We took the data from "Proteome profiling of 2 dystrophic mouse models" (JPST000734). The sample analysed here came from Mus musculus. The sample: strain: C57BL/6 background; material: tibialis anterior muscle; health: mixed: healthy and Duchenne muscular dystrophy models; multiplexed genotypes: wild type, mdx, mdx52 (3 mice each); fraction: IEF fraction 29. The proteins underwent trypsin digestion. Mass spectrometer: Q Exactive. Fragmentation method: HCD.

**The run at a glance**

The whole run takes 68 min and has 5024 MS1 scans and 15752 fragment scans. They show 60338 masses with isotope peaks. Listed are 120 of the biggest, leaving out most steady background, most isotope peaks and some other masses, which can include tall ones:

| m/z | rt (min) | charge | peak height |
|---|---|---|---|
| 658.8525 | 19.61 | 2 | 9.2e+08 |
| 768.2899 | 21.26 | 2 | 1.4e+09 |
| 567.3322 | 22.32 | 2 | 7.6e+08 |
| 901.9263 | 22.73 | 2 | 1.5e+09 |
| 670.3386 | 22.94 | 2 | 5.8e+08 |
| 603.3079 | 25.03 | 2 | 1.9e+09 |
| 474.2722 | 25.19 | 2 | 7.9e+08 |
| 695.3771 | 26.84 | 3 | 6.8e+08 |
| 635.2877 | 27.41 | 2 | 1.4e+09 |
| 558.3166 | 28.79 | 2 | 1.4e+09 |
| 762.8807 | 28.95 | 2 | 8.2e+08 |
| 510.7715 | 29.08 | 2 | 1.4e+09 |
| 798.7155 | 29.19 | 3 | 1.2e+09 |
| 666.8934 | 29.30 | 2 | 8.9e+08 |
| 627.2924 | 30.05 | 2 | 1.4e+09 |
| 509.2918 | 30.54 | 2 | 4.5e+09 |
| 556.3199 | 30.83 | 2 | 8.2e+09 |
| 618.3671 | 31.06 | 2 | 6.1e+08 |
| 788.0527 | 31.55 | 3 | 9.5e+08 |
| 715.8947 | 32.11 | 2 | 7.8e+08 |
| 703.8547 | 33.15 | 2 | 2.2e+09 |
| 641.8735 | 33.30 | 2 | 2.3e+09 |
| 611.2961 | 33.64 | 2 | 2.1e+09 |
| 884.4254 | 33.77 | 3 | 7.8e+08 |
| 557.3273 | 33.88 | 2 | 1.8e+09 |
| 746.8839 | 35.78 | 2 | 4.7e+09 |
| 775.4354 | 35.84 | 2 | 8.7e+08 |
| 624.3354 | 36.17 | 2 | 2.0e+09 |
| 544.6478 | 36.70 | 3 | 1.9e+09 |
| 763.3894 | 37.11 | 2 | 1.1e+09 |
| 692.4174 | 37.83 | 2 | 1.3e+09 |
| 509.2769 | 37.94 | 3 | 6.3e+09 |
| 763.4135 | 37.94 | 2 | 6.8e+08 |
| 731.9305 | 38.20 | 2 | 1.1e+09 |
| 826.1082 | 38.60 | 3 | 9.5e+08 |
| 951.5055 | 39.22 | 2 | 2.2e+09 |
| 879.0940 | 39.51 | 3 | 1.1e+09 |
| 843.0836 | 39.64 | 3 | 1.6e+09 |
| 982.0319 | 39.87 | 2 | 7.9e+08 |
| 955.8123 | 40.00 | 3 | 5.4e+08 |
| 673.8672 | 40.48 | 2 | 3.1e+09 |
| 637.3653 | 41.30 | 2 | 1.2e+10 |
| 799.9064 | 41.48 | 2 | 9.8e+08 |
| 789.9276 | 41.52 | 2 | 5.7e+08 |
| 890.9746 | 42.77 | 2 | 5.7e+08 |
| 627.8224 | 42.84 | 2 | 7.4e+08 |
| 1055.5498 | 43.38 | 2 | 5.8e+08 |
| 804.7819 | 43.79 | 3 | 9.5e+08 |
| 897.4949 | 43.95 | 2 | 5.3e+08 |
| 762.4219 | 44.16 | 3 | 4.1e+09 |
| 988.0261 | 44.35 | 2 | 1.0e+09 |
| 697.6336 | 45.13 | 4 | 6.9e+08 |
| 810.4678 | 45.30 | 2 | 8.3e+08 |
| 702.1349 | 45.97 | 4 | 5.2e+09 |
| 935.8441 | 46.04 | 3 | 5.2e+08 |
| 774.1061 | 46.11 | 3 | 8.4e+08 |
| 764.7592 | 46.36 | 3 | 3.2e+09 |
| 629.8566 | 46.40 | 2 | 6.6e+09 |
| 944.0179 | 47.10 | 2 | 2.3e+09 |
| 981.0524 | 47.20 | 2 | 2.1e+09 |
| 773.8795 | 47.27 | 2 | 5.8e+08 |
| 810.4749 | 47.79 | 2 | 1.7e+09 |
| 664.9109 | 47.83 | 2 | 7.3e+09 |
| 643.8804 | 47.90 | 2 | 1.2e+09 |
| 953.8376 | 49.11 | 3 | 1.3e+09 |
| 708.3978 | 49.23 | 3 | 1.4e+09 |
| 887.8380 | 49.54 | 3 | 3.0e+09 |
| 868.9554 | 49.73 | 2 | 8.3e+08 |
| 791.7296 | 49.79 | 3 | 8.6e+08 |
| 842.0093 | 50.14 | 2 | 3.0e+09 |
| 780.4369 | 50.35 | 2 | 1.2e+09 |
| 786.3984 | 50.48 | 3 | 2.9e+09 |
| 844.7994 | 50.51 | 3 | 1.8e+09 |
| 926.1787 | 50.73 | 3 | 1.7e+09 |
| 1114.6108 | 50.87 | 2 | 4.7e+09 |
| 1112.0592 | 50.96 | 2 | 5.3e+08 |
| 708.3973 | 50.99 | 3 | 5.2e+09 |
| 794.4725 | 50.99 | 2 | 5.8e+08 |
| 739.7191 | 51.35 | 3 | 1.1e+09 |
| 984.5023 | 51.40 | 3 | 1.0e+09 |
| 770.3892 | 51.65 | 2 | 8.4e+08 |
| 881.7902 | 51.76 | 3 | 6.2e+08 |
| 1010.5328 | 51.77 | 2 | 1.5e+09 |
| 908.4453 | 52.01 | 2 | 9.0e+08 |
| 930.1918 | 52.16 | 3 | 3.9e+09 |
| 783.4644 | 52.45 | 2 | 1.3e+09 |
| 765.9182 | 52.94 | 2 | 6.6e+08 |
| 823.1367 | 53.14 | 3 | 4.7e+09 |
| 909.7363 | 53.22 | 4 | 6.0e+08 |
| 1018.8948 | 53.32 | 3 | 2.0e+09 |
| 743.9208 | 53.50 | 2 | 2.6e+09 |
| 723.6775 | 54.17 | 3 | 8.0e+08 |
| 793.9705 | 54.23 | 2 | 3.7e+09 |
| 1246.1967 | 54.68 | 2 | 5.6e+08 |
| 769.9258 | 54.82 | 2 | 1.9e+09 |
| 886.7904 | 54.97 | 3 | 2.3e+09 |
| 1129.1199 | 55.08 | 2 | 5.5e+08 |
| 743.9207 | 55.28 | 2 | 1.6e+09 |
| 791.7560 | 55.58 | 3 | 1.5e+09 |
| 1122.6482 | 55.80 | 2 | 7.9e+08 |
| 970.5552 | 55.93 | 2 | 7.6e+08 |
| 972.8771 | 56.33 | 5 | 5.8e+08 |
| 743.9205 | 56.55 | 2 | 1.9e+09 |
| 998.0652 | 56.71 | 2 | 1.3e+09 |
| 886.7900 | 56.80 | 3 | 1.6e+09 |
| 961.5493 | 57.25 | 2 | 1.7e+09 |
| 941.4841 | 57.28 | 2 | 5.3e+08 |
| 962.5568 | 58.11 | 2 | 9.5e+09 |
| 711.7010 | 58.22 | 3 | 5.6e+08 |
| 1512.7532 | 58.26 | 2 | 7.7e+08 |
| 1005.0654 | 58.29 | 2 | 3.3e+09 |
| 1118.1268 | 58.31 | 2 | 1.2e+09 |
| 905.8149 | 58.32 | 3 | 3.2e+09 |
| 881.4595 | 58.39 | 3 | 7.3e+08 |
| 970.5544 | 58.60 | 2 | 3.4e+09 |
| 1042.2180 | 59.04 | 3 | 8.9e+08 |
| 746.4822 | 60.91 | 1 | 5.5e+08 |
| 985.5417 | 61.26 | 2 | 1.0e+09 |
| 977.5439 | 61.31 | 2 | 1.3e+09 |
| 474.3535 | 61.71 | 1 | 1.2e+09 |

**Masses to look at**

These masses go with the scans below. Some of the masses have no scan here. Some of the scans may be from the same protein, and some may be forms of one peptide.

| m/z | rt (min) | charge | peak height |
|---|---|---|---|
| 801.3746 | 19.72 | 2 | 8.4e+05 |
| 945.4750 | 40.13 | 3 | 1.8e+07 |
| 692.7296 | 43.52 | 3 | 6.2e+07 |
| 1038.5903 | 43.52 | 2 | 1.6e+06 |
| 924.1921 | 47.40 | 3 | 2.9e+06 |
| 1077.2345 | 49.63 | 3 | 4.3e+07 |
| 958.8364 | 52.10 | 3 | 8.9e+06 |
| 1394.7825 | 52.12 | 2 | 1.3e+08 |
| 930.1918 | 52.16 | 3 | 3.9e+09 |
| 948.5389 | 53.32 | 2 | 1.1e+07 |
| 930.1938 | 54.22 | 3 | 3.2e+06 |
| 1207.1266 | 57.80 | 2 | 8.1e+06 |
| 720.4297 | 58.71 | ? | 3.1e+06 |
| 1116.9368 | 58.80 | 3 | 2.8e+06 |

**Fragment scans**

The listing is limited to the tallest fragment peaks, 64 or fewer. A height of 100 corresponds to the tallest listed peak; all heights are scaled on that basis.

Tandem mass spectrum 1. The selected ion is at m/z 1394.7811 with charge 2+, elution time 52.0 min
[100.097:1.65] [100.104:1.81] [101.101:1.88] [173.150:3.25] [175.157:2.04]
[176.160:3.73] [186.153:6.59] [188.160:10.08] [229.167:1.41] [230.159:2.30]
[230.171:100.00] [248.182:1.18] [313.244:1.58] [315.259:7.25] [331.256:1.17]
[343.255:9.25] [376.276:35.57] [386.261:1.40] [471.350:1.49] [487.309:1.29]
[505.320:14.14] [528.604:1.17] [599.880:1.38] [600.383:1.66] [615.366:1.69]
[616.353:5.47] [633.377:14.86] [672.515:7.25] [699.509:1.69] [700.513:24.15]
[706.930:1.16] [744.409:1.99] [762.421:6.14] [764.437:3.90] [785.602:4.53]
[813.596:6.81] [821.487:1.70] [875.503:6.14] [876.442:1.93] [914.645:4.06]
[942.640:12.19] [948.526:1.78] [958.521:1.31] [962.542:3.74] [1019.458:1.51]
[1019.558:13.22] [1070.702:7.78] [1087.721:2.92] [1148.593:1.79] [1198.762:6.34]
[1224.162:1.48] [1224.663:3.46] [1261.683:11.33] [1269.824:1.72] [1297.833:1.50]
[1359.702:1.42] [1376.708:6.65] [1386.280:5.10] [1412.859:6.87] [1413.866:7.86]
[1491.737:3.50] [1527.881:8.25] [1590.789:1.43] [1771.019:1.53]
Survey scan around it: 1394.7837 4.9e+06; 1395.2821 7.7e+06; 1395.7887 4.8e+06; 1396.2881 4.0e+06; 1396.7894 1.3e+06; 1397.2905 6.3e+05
ID: (+229.16)-IK(+229.16)LEQQVDDLEGSLEQEK(+229.16) (0.99)
Matched peaks: 230.171 [tag ion] | 315.259 [a1] | 343.255 [b1] | 376.276 [y1] | 471.350 [int K(+229.16)L] | 487.309 [y2-H2O] | 505.320 [y2] | 615.366 [y3-H2O] | 616.353 [y3-NH3] | 633.377 [y3] | 672.515 [a2] | 700.513 [b2] | 744.409 [y4-H2O] | 762.421 [y4] | 764.437 [b9^2+] | 785.602 [a3] | 813.596 [b3] | 875.503 [y5] | 914.645 [a4] | 942.640 [b4] | 948.526 [b13-H2O^2+] | 962.542 [y6] | 1019.558 [y7] | 1070.702 [b5] | 1148.593 [y8] | 1198.762 [b6] | 1261.683 [y9] | 1269.824 [a7] | 1297.833 [b7] | 1376.708 [y10] | 1386.280 [precursor-NH3^2+] | 1412.859 [b8] | 1413.866 [b8 13C] | 1491.737 [y11] | 1527.881 [b9]

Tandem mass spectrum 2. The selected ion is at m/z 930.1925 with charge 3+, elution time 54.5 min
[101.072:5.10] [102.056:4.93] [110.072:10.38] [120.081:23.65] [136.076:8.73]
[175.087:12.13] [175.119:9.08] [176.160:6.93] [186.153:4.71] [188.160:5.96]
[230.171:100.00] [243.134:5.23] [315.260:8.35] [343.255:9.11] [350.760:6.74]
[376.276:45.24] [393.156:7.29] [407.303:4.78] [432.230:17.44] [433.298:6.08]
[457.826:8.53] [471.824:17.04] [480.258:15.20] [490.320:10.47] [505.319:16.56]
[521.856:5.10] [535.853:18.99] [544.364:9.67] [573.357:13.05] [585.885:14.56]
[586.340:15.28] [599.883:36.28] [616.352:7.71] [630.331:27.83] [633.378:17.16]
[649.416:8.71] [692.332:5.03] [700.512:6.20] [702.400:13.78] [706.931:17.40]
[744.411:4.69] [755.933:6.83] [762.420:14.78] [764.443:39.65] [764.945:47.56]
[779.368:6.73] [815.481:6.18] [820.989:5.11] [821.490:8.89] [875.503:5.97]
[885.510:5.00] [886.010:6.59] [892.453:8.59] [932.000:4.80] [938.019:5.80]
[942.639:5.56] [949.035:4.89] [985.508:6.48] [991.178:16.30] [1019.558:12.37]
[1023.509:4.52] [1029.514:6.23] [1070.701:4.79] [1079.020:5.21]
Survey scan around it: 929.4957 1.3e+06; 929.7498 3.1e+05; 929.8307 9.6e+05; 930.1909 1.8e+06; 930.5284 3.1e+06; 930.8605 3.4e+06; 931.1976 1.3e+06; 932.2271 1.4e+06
The same neutral mass as scan 1, at another charge, but 2 min later. Shared peaks include scan 1's b5, b9^2+, y1, y2, y3, y4, y5 and y7.
ID: (+229.16)-IK(+229.16)LEQQVDDLEGSLEQEK(+229.16) (0.99)
Matched peaks: 101.072 [imm. Q] | 102.056 [imm. E] | 230.171 [tag ion] | 315.260 [a1] | 343.255 [b1] | 350.760 [b2^2+] | 376.276 [y1] | 407.303 [b3^2+] | 471.824 [b4^2+] | 505.319 [y2] | 535.853 [b5^2+] | 599.883 [b6^2+] | 616.352 [y3-NH3] | 633.378 [y3] | 649.416 [b7^2+] | 700.512 [b2] | 706.931 [b8^2+] | 744.411 [y4-H2O] | 755.933 [b9-NH3^2+] | 762.420 [y4] | 764.443 [b9^2+] | 764.945 [b9^2+ 13C] | 820.989 [b10^2+] | 821.490 [b10^2+ 13C] | 875.503 [y5] | 885.510 [b11^2+] | 886.010 [b11^2+ 13C] | 942.639 [b4] | 1019.558 [y7] | 1070.701 [b5]

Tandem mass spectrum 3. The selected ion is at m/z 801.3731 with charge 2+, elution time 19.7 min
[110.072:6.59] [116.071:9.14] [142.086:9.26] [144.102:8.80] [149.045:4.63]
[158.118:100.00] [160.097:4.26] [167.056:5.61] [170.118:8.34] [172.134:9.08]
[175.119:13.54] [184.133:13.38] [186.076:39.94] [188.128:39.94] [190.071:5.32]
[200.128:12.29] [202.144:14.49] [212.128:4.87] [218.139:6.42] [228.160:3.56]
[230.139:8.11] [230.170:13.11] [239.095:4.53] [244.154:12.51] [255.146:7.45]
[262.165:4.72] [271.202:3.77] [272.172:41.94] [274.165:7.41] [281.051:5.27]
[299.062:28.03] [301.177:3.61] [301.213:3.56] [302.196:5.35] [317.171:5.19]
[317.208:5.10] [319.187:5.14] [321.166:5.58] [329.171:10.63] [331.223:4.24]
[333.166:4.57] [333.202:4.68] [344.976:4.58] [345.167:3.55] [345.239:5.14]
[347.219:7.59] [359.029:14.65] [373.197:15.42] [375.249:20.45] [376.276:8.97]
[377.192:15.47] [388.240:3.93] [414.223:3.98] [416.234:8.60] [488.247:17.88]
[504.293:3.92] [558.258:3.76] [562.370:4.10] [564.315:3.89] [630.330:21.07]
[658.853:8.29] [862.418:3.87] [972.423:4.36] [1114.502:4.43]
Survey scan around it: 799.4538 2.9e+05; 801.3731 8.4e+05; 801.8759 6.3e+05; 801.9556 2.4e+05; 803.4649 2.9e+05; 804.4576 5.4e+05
ID: (+229.16)-GEVDMTHDSEPR (0.65)
Matched peaks: 110.072 [imm. H] | 175.119 [y1] | 230.170 [tag ion] | 255.146 [y2-NH3] | 272.172 [y2] | 388.240 [a2] | 416.234 [b2] | 488.247 [y4] | 630.330 [b4] | 862.418 [b6] | 972.423 [y8] | 1114.502 [b8]

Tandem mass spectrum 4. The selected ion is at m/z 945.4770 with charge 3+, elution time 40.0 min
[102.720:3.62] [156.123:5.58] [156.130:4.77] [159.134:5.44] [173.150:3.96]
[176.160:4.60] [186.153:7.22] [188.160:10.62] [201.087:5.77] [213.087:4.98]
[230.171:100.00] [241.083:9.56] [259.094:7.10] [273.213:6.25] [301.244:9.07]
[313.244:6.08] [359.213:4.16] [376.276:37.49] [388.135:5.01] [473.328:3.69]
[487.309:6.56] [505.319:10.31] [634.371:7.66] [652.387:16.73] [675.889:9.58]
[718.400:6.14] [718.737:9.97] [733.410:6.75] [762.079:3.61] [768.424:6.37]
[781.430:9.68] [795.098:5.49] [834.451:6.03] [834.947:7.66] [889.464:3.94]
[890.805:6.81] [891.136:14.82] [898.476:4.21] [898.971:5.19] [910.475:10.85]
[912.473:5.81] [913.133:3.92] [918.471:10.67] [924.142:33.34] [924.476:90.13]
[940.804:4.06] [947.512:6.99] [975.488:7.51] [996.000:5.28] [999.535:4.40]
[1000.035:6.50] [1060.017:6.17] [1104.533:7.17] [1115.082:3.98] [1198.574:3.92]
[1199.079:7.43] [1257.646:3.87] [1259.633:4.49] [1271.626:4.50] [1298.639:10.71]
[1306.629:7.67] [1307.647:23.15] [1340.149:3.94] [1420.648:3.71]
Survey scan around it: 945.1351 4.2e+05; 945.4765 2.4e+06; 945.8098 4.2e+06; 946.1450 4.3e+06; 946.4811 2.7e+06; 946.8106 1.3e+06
ID: (+229.16)-SAETEK(+100.02)EMANM(+15.99)K(+229.16)EEFEK(+229.16) (0.75) or (+229.16)-SAETEK(+100.02)EM(+15.99)ANMK(+229.16)EEFEK(+229.16) (0.15)
Matched peaks for the leading candidate: 230.171 [tag ion] | 376.276 [y1] | 487.309 [y2-H2O] | 505.319 [y2] | 634.371 [y6^2+] | 652.387 [y3] | 781.430 [y4] | 910.475 [y5] | 924.142 [precursor-CH4SO^3+] | 924.476 [precursor-CH4SO^3+ 13C] | 975.488 [b6] | 1104.533 [b7] | 1420.648 [b10]

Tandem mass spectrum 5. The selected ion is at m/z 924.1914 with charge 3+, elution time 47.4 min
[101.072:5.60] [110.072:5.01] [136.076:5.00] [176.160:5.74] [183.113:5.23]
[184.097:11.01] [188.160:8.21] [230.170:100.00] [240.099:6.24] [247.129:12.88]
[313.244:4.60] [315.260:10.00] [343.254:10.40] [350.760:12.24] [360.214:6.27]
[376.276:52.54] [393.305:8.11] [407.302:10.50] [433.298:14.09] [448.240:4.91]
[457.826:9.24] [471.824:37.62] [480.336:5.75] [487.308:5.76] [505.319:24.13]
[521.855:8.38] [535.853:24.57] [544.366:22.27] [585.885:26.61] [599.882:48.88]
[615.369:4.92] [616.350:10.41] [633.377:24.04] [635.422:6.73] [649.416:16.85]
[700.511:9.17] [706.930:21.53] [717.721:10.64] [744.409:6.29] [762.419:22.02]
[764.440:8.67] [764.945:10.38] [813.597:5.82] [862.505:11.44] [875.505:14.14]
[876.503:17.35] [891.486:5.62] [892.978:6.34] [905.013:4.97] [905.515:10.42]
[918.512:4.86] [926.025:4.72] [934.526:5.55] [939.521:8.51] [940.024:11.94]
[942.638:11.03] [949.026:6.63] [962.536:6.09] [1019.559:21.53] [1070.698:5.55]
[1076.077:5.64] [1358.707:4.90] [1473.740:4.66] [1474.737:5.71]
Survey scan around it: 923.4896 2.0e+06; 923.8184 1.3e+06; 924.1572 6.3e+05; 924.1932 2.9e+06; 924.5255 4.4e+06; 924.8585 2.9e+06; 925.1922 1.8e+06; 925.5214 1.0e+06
Against scan 1, the neutral mass is about 18.00 Da lighter. The peaks in common include scan 1's b9^2+, y1, y2, y3, y4, y5, y6 and y7. Moved by the same mass: scan 1's y10 to 1358.707, y11 to 1473.740.
ID: (+229.16)-IK(+229.16)LEQQVDDLE(-18.01)GSLEQEK(+229.16) (0.55) or (+229.16)-IK(+229.16)LEQQVDD(-18.01)LEGSLEQEK(+229.16) (0.35)
Matched peaks for the leading candidate: 101.072 [imm. Q] | 230.170 [tag ion] | 315.260 [a1] | 343.254 [b1] | 350.760 [b2^2+] | 376.276 [y1] | 407.302 [b3^2+] | 471.824 [b4^2+] | 487.308 [y2-H2O] | 505.319 [y2] | 535.853 [b5^2+] | 599.882 [b6^2+] | 615.369 [y3-H2O] | 616.350 [y3-NH3] | 633.377 [y3] | 649.416 [b7^2+] | 700.511 [b2] | 706.930 [b8^2+] | 744.409 [y4-H2O] | 762.419 [y4] | 764.440 [b9^2+] | 764.945 [b9^2+ 13C] | 813.597 [b3] | 875.505 [y5] | 876.503 [b11^2+] | 905.013 [b12^2+] | 905.515 [b12^2+ 13C] | 918.512 [precursor-NH3^3+] | 939.521 [b13-H2O^2+] | 940.024 [b13-H2O^2+ 13C] | 942.638 [b4] | 962.536 [y6] | 1019.559 [y7] | 1070.698 [b5] | 1358.707 [y10] | 1473.740 [y11] | 1474.737 [y11 13C]

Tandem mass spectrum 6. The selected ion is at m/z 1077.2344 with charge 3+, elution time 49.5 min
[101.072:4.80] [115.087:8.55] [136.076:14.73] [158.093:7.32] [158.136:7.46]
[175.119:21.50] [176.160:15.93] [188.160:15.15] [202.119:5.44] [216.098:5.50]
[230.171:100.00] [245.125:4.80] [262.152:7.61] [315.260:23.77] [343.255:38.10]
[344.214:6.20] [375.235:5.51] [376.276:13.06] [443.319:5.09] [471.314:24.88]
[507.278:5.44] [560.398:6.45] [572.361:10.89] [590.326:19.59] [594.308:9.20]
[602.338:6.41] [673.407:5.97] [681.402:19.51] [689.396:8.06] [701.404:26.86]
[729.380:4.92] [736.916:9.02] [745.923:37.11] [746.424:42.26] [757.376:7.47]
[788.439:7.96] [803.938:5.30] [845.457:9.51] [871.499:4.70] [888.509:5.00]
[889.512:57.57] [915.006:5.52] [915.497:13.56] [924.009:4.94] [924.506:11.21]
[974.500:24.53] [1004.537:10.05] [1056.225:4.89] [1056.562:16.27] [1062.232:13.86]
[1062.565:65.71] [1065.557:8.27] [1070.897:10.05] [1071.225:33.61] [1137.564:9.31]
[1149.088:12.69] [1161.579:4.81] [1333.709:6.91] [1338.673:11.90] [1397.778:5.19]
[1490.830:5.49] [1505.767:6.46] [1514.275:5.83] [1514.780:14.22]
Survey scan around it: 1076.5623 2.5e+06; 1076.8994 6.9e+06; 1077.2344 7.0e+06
ID: (+229.16)-LQTESGEYSRQ(+0.98)LDEK(+229.16)DSLVSQLSR selected as M+2 (0.70) or (+229.16)-LQTESGEYSRQLDEK(+229.16)DSLVSQLSR selected as M+3 (0.20)
Matched peaks for the leading candidate: 101.072 [imm. Q] | 136.076 [imm. Y] | 158.093 [y1-NH3] | 175.119 [y1] | 216.098 [int SQ] | 230.171 [tag ion] | 245.125 [y2-NH3] | 262.152 [y2] | 315.260 [a1] | 343.255 [b1] | 375.235 [y3] | 443.319 [a2] | 471.314 [b2] | 572.361 [b3] | 590.326 [y5] | 602.338 [int DEK(+229.16)] | 673.407 [a4] | 681.402 [y10^2+] | 689.396 [y6] | 701.404 [b4] | 736.916 [y11-H2O^2+] | 745.923 [y11^2+] | 746.424 [y11^2+ 13C] | 788.439 [b5] | 845.457 [b6] | 871.499 [y8-H2O] | 889.512 [y8] | 915.497 [y14-H2O^2+] | 924.506 [y14^2+] | 974.500 [b7] | 1004.537 [y9] | 1070.897 [precursor-NH3^3+] | 1071.225 [precursor-NH3^3+ 13C] | 1137.564 [b8] | 1161.579 [b16-NH3^2+] | 1490.830 [y11]

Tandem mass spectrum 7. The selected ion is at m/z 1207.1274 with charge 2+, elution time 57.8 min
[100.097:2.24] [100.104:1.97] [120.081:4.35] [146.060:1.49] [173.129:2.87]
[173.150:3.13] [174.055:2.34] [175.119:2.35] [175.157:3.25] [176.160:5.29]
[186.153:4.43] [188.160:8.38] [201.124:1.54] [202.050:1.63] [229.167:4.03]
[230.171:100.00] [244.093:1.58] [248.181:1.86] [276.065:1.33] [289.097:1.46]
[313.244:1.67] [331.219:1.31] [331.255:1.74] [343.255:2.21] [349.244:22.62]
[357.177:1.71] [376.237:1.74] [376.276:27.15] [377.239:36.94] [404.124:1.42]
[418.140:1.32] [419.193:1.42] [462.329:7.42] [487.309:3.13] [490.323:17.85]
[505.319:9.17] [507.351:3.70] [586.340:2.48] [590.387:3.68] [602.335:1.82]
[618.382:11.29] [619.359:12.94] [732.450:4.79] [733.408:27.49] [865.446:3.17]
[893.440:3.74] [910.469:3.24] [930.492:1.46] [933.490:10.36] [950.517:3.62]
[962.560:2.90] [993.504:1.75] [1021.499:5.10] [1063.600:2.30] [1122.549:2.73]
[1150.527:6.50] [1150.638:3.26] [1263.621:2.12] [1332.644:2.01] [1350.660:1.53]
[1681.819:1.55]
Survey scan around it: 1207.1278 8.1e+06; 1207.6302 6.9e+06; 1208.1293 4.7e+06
ID: (+229.16)-FLQDC(+57.02)QELSLW(+31.99)INEK(+229.16) (0.90)
Matched peaks: 120.081 [imm. F] | 173.129 [int LS-CO] | 201.124 [int LS] | 230.171 [tag ion] | 244.093 [int QD] | 276.065 [int DC(+57.02)] | 289.097 [int C(+57.02)Q] | 349.244 [a1] | 357.177 [int LQD] | 376.276 [y1] | 377.239 [b1] | 404.124 [int QDC(+57.02)] | 418.140 [int C(+57.02)QE] | 419.193 [int SLW(+31.99)] | 462.329 [a2] | 487.309 [y2-H2O] | 490.323 [b2] | 505.319 [y2] | 590.387 [a3] | 602.335 [y3-NH3] | 618.382 [b3] | 619.359 [y3] | 732.450 [y4] | 733.408 [b4] | 865.446 [a5] | 893.440 [b5] | 933.490 [y5-NH3] | 950.517 [y5] | 993.504 [a6] | 1021.499 [b6] | 1063.600 [y6] | 1150.638 [y7] | 1263.621 [b8] | 1332.644 [b9-H2O] | 1350.660 [b9] | 1681.819 [b11]

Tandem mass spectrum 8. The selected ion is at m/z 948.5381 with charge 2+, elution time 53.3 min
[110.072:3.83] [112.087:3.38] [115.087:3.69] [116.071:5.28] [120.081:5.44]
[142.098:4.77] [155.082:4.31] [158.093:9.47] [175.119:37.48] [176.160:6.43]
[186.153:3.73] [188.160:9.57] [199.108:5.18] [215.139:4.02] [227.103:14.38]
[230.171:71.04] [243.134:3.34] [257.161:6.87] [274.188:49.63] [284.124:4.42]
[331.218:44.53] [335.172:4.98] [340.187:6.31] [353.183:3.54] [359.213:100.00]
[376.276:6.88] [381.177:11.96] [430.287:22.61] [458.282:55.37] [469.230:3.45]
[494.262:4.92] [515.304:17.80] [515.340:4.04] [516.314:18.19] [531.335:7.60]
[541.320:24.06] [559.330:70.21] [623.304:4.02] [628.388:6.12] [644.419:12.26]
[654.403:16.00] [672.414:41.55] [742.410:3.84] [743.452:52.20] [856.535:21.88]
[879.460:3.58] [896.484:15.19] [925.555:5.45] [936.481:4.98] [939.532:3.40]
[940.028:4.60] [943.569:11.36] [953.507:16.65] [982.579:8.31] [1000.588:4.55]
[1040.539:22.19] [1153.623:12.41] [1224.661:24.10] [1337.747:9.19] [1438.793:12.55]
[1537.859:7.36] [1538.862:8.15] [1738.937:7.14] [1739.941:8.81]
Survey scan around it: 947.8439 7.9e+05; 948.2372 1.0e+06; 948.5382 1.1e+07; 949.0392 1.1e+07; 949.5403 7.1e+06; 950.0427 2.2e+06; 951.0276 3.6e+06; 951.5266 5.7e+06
ID: (+229.16)-EVTIALSGPGPEIEVR (0.99)
Matched peaks: 112.087 [imm. R-NH3] | 155.082 [int GP] | 158.093 [y1-NH3] | 175.119 [y1] | 199.108 [int PE-CO] | 215.139 [int TI] | 227.103 [int PE] | 230.171 [tag ion] | 243.134 [int EI] | 257.161 [y2-NH3] | 274.188 [y2] | 284.124 [int GPE] | 331.218 [a1] | 340.187 [int PEI] | 359.213 [b1] | 381.177 [int PGPE] | 430.287 [a2] | 458.282 [b2] | 469.230 [int PEIE] | 494.262 [int PGPEI] | 516.314 [y4] | 531.335 [a3] | 541.320 [b3-H2O] | 559.330 [b3] | 623.304 [int PGPEIE] | 644.419 [a4] | 654.403 [b4-H2O] | 672.414 [b4] | 742.410 [y6] | 743.452 [b5] | 856.535 [b6] | 879.460 [y8-NH3] | 896.484 [y8] | 925.555 [b7-H2O] | 936.481 [y9-NH3] | 939.532 [precursor-H2O^2+] | 940.028 [precursor-NH3^2+] | 943.569 [b7] | 953.507 [y9] | 982.579 [b8-H2O] | 1000.588 [b8] | 1040.539 [y10] | 1153.623 [y11] | 1224.661 [y12] | 1337.747 [y13] | 1438.793 [y14] | 1537.859 [y15] | 1538.862 [y15 13C]

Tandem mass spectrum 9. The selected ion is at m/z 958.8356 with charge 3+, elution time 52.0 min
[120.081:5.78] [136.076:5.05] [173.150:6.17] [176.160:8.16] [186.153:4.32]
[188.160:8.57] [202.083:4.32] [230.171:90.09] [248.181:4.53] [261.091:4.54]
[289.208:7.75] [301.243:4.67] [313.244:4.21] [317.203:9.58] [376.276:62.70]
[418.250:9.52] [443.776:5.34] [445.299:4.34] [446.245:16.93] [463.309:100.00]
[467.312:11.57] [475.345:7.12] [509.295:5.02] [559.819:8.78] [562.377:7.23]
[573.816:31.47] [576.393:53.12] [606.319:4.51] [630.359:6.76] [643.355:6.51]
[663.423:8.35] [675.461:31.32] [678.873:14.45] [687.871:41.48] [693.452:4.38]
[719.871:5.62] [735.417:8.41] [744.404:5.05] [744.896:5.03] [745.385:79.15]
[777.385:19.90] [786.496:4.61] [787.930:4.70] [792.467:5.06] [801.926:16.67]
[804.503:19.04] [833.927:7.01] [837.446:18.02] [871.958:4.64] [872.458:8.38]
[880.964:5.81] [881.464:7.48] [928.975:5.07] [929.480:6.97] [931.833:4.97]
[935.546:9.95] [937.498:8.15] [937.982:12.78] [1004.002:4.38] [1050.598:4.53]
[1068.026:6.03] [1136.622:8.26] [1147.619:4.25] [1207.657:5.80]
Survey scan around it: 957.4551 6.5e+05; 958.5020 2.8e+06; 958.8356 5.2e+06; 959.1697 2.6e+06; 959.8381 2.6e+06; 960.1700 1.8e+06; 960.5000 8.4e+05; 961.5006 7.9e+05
ID: (+229.16)-SEMK(+229.16)M(+15.99)EIDDLASNMEVISK(+229.16) selected as M+1 (0.60) or (+229.16)-SEM(+15.99)K(+229.16)MEIDDLASNMEVISK(+229.16) selected as M+1 (0.40)
Matched peaks for the leading candidate: 202.083 [int SN] | 230.171 [tag ion] | 261.091 [int EM] | 289.208 [a1] | 317.203 [b1] | 376.276 [y1] | 418.250 [a2] | 445.299 [y2-H2O] | 446.245 [b2] | 463.309 [y2] | 576.393 [y3] | 675.461 [y4] | 719.871 [b8^2+] | 777.385 [b9^2+] | 786.496 [y5-H2O] | 804.503 [y5] | 833.927 [b10^2+] | 935.546 [y6] | 1136.622 [y8] | 1207.657 [y9]

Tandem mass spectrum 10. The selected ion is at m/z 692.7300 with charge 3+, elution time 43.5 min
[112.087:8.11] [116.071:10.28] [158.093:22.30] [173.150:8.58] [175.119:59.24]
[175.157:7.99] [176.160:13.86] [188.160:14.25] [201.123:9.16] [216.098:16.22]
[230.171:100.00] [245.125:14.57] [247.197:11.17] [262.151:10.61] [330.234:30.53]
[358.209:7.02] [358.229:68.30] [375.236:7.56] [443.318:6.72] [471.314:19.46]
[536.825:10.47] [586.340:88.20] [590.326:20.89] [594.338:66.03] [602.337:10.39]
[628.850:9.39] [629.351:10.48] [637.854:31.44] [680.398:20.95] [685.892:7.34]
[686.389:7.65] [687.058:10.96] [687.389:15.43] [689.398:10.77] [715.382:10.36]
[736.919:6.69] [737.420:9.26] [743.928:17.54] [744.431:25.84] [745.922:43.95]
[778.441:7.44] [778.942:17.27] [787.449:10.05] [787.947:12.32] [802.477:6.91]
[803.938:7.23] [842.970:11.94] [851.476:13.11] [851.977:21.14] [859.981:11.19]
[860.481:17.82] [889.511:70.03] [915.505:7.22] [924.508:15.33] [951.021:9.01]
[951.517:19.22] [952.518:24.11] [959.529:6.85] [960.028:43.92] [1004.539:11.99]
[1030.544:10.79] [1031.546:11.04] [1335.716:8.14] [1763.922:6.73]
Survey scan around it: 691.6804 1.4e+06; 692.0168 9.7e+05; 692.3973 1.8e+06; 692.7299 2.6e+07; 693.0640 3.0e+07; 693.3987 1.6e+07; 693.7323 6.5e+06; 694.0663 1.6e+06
ID: (+229.16)-QLDEK(+229.16)DSLVSQLSR (0.99)
Matched peaks: 112.087 [imm. R-NH3] | 158.093 [y1-NH3] | 175.119 [y1] | 201.123 [int SL] | 216.098 [int SQ] | 230.171 [tag ion] | 245.125 [y2-NH3] | 262.151 [y2] | 330.234 [a1] | 358.209 [y3-NH3] | 358.229 [b1] | 375.236 [y3] | 443.318 [a2] | 471.314 [b2] | 536.825 [b5^2+] | 586.340 [b3] | 590.326 [y5] | 594.338 [b6^2+] | 602.337 [int DEK(+229.16)] | 628.850 [b7-H2O^2+] | 629.351 [b7-H2O^2+ 13C] | 637.854 [b7^2+] | 687.058 [precursor-NH3^3+] | 687.389 [a4] | 689.398 [y6] | 715.382 [b4] | 736.919 [y11-H2O^2+] | 737.420 [y11-H2O^2+ 13C] | 743.928 [b9^2+] | 744.431 [b9^2+ 13C] | 745.922 [y11^2+] | 778.441 [b10-H2O^2+] | 787.449 [b10^2+] | 787.947 [b10^2+ 13C] | 802.477 [y7] | 842.970 [b11-NH3^2+] | 851.476 [b11^2+] | 851.977 [b11^2+ 13C] | 859.981 [y13^2+] | 860.481 [y13^2+ 13C] | 889.511 [y8] | 1004.539 [y9]

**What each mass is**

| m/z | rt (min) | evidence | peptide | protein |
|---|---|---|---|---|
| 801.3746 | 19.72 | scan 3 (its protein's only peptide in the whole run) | (+229.16)-GEVDMTHDSEPR (uncertain) | Nudt15, if the peptide is right (rests on one peptide) |
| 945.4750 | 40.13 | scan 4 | (+229.16)-SAETEK(+100.02)EMANM(+15.99)K(+229.16)EEFEK(+229.16) (site uncertain) | Myh1 |
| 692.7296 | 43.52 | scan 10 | (+229.16)-QLDEK(+229.16)DSLVSQLSR | Myh1 |
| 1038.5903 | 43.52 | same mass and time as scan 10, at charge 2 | (+229.16)-QLDEK(+229.16)DSLVSQLSR | Myh1 |
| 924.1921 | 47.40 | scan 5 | (+229.16)-IK(+229.16)LEQQVDDLE(-18.01)GSLEQEK(+229.16) (site uncertain) | Myh1 (or a close relative) |
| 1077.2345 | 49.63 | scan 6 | (+229.16)-LQTESGEYSRQ(+0.98)LDEK(+229.16)DSLVSQLSR selected as M+2 (uncertain) | Myh1 |
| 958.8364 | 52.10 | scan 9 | (+229.16)-SEMK(+229.16)M(+15.99)EIDDLASNMEVISK(+229.16) selected as M+1 (site uncertain) | Myh1 |
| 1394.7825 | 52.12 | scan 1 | (+229.16)-IK(+229.16)LEQQVDDLEGSLEQEK(+229.16) | Myh1 (or a close relative) |
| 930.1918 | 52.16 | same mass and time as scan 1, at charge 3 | (+229.16)-IK(+229.16)LEQQVDDLEGSLEQEK(+229.16) | Myh1 (or a close relative) |
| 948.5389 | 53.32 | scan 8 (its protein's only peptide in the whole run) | (+229.16)-EVTIALSGPGPEIEVR | Hmcn2 (rests on one peptide) |
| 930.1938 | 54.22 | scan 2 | (+229.16)-IK(+229.16)LEQQVDDLEGSLEQEK(+229.16) | Myh1 (or a close relative) |
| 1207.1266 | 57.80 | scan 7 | (+229.16)-FLQDC(+57.02)QELSLW(+31.99)INEK(+229.16) | Sptbn1 |
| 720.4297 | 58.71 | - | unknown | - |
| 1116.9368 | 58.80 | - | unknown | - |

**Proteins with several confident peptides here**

- Scans 1, 2, 4, 5, 6, 9 and 10: 5 peptides of Myosin-1 (Myh1, Q5SX40). These scans cover residues 849-865, 1032-1049, 1229-1247 and 1287-1310 of its 1942 residues. 1 of the peptides could also come from a close relative.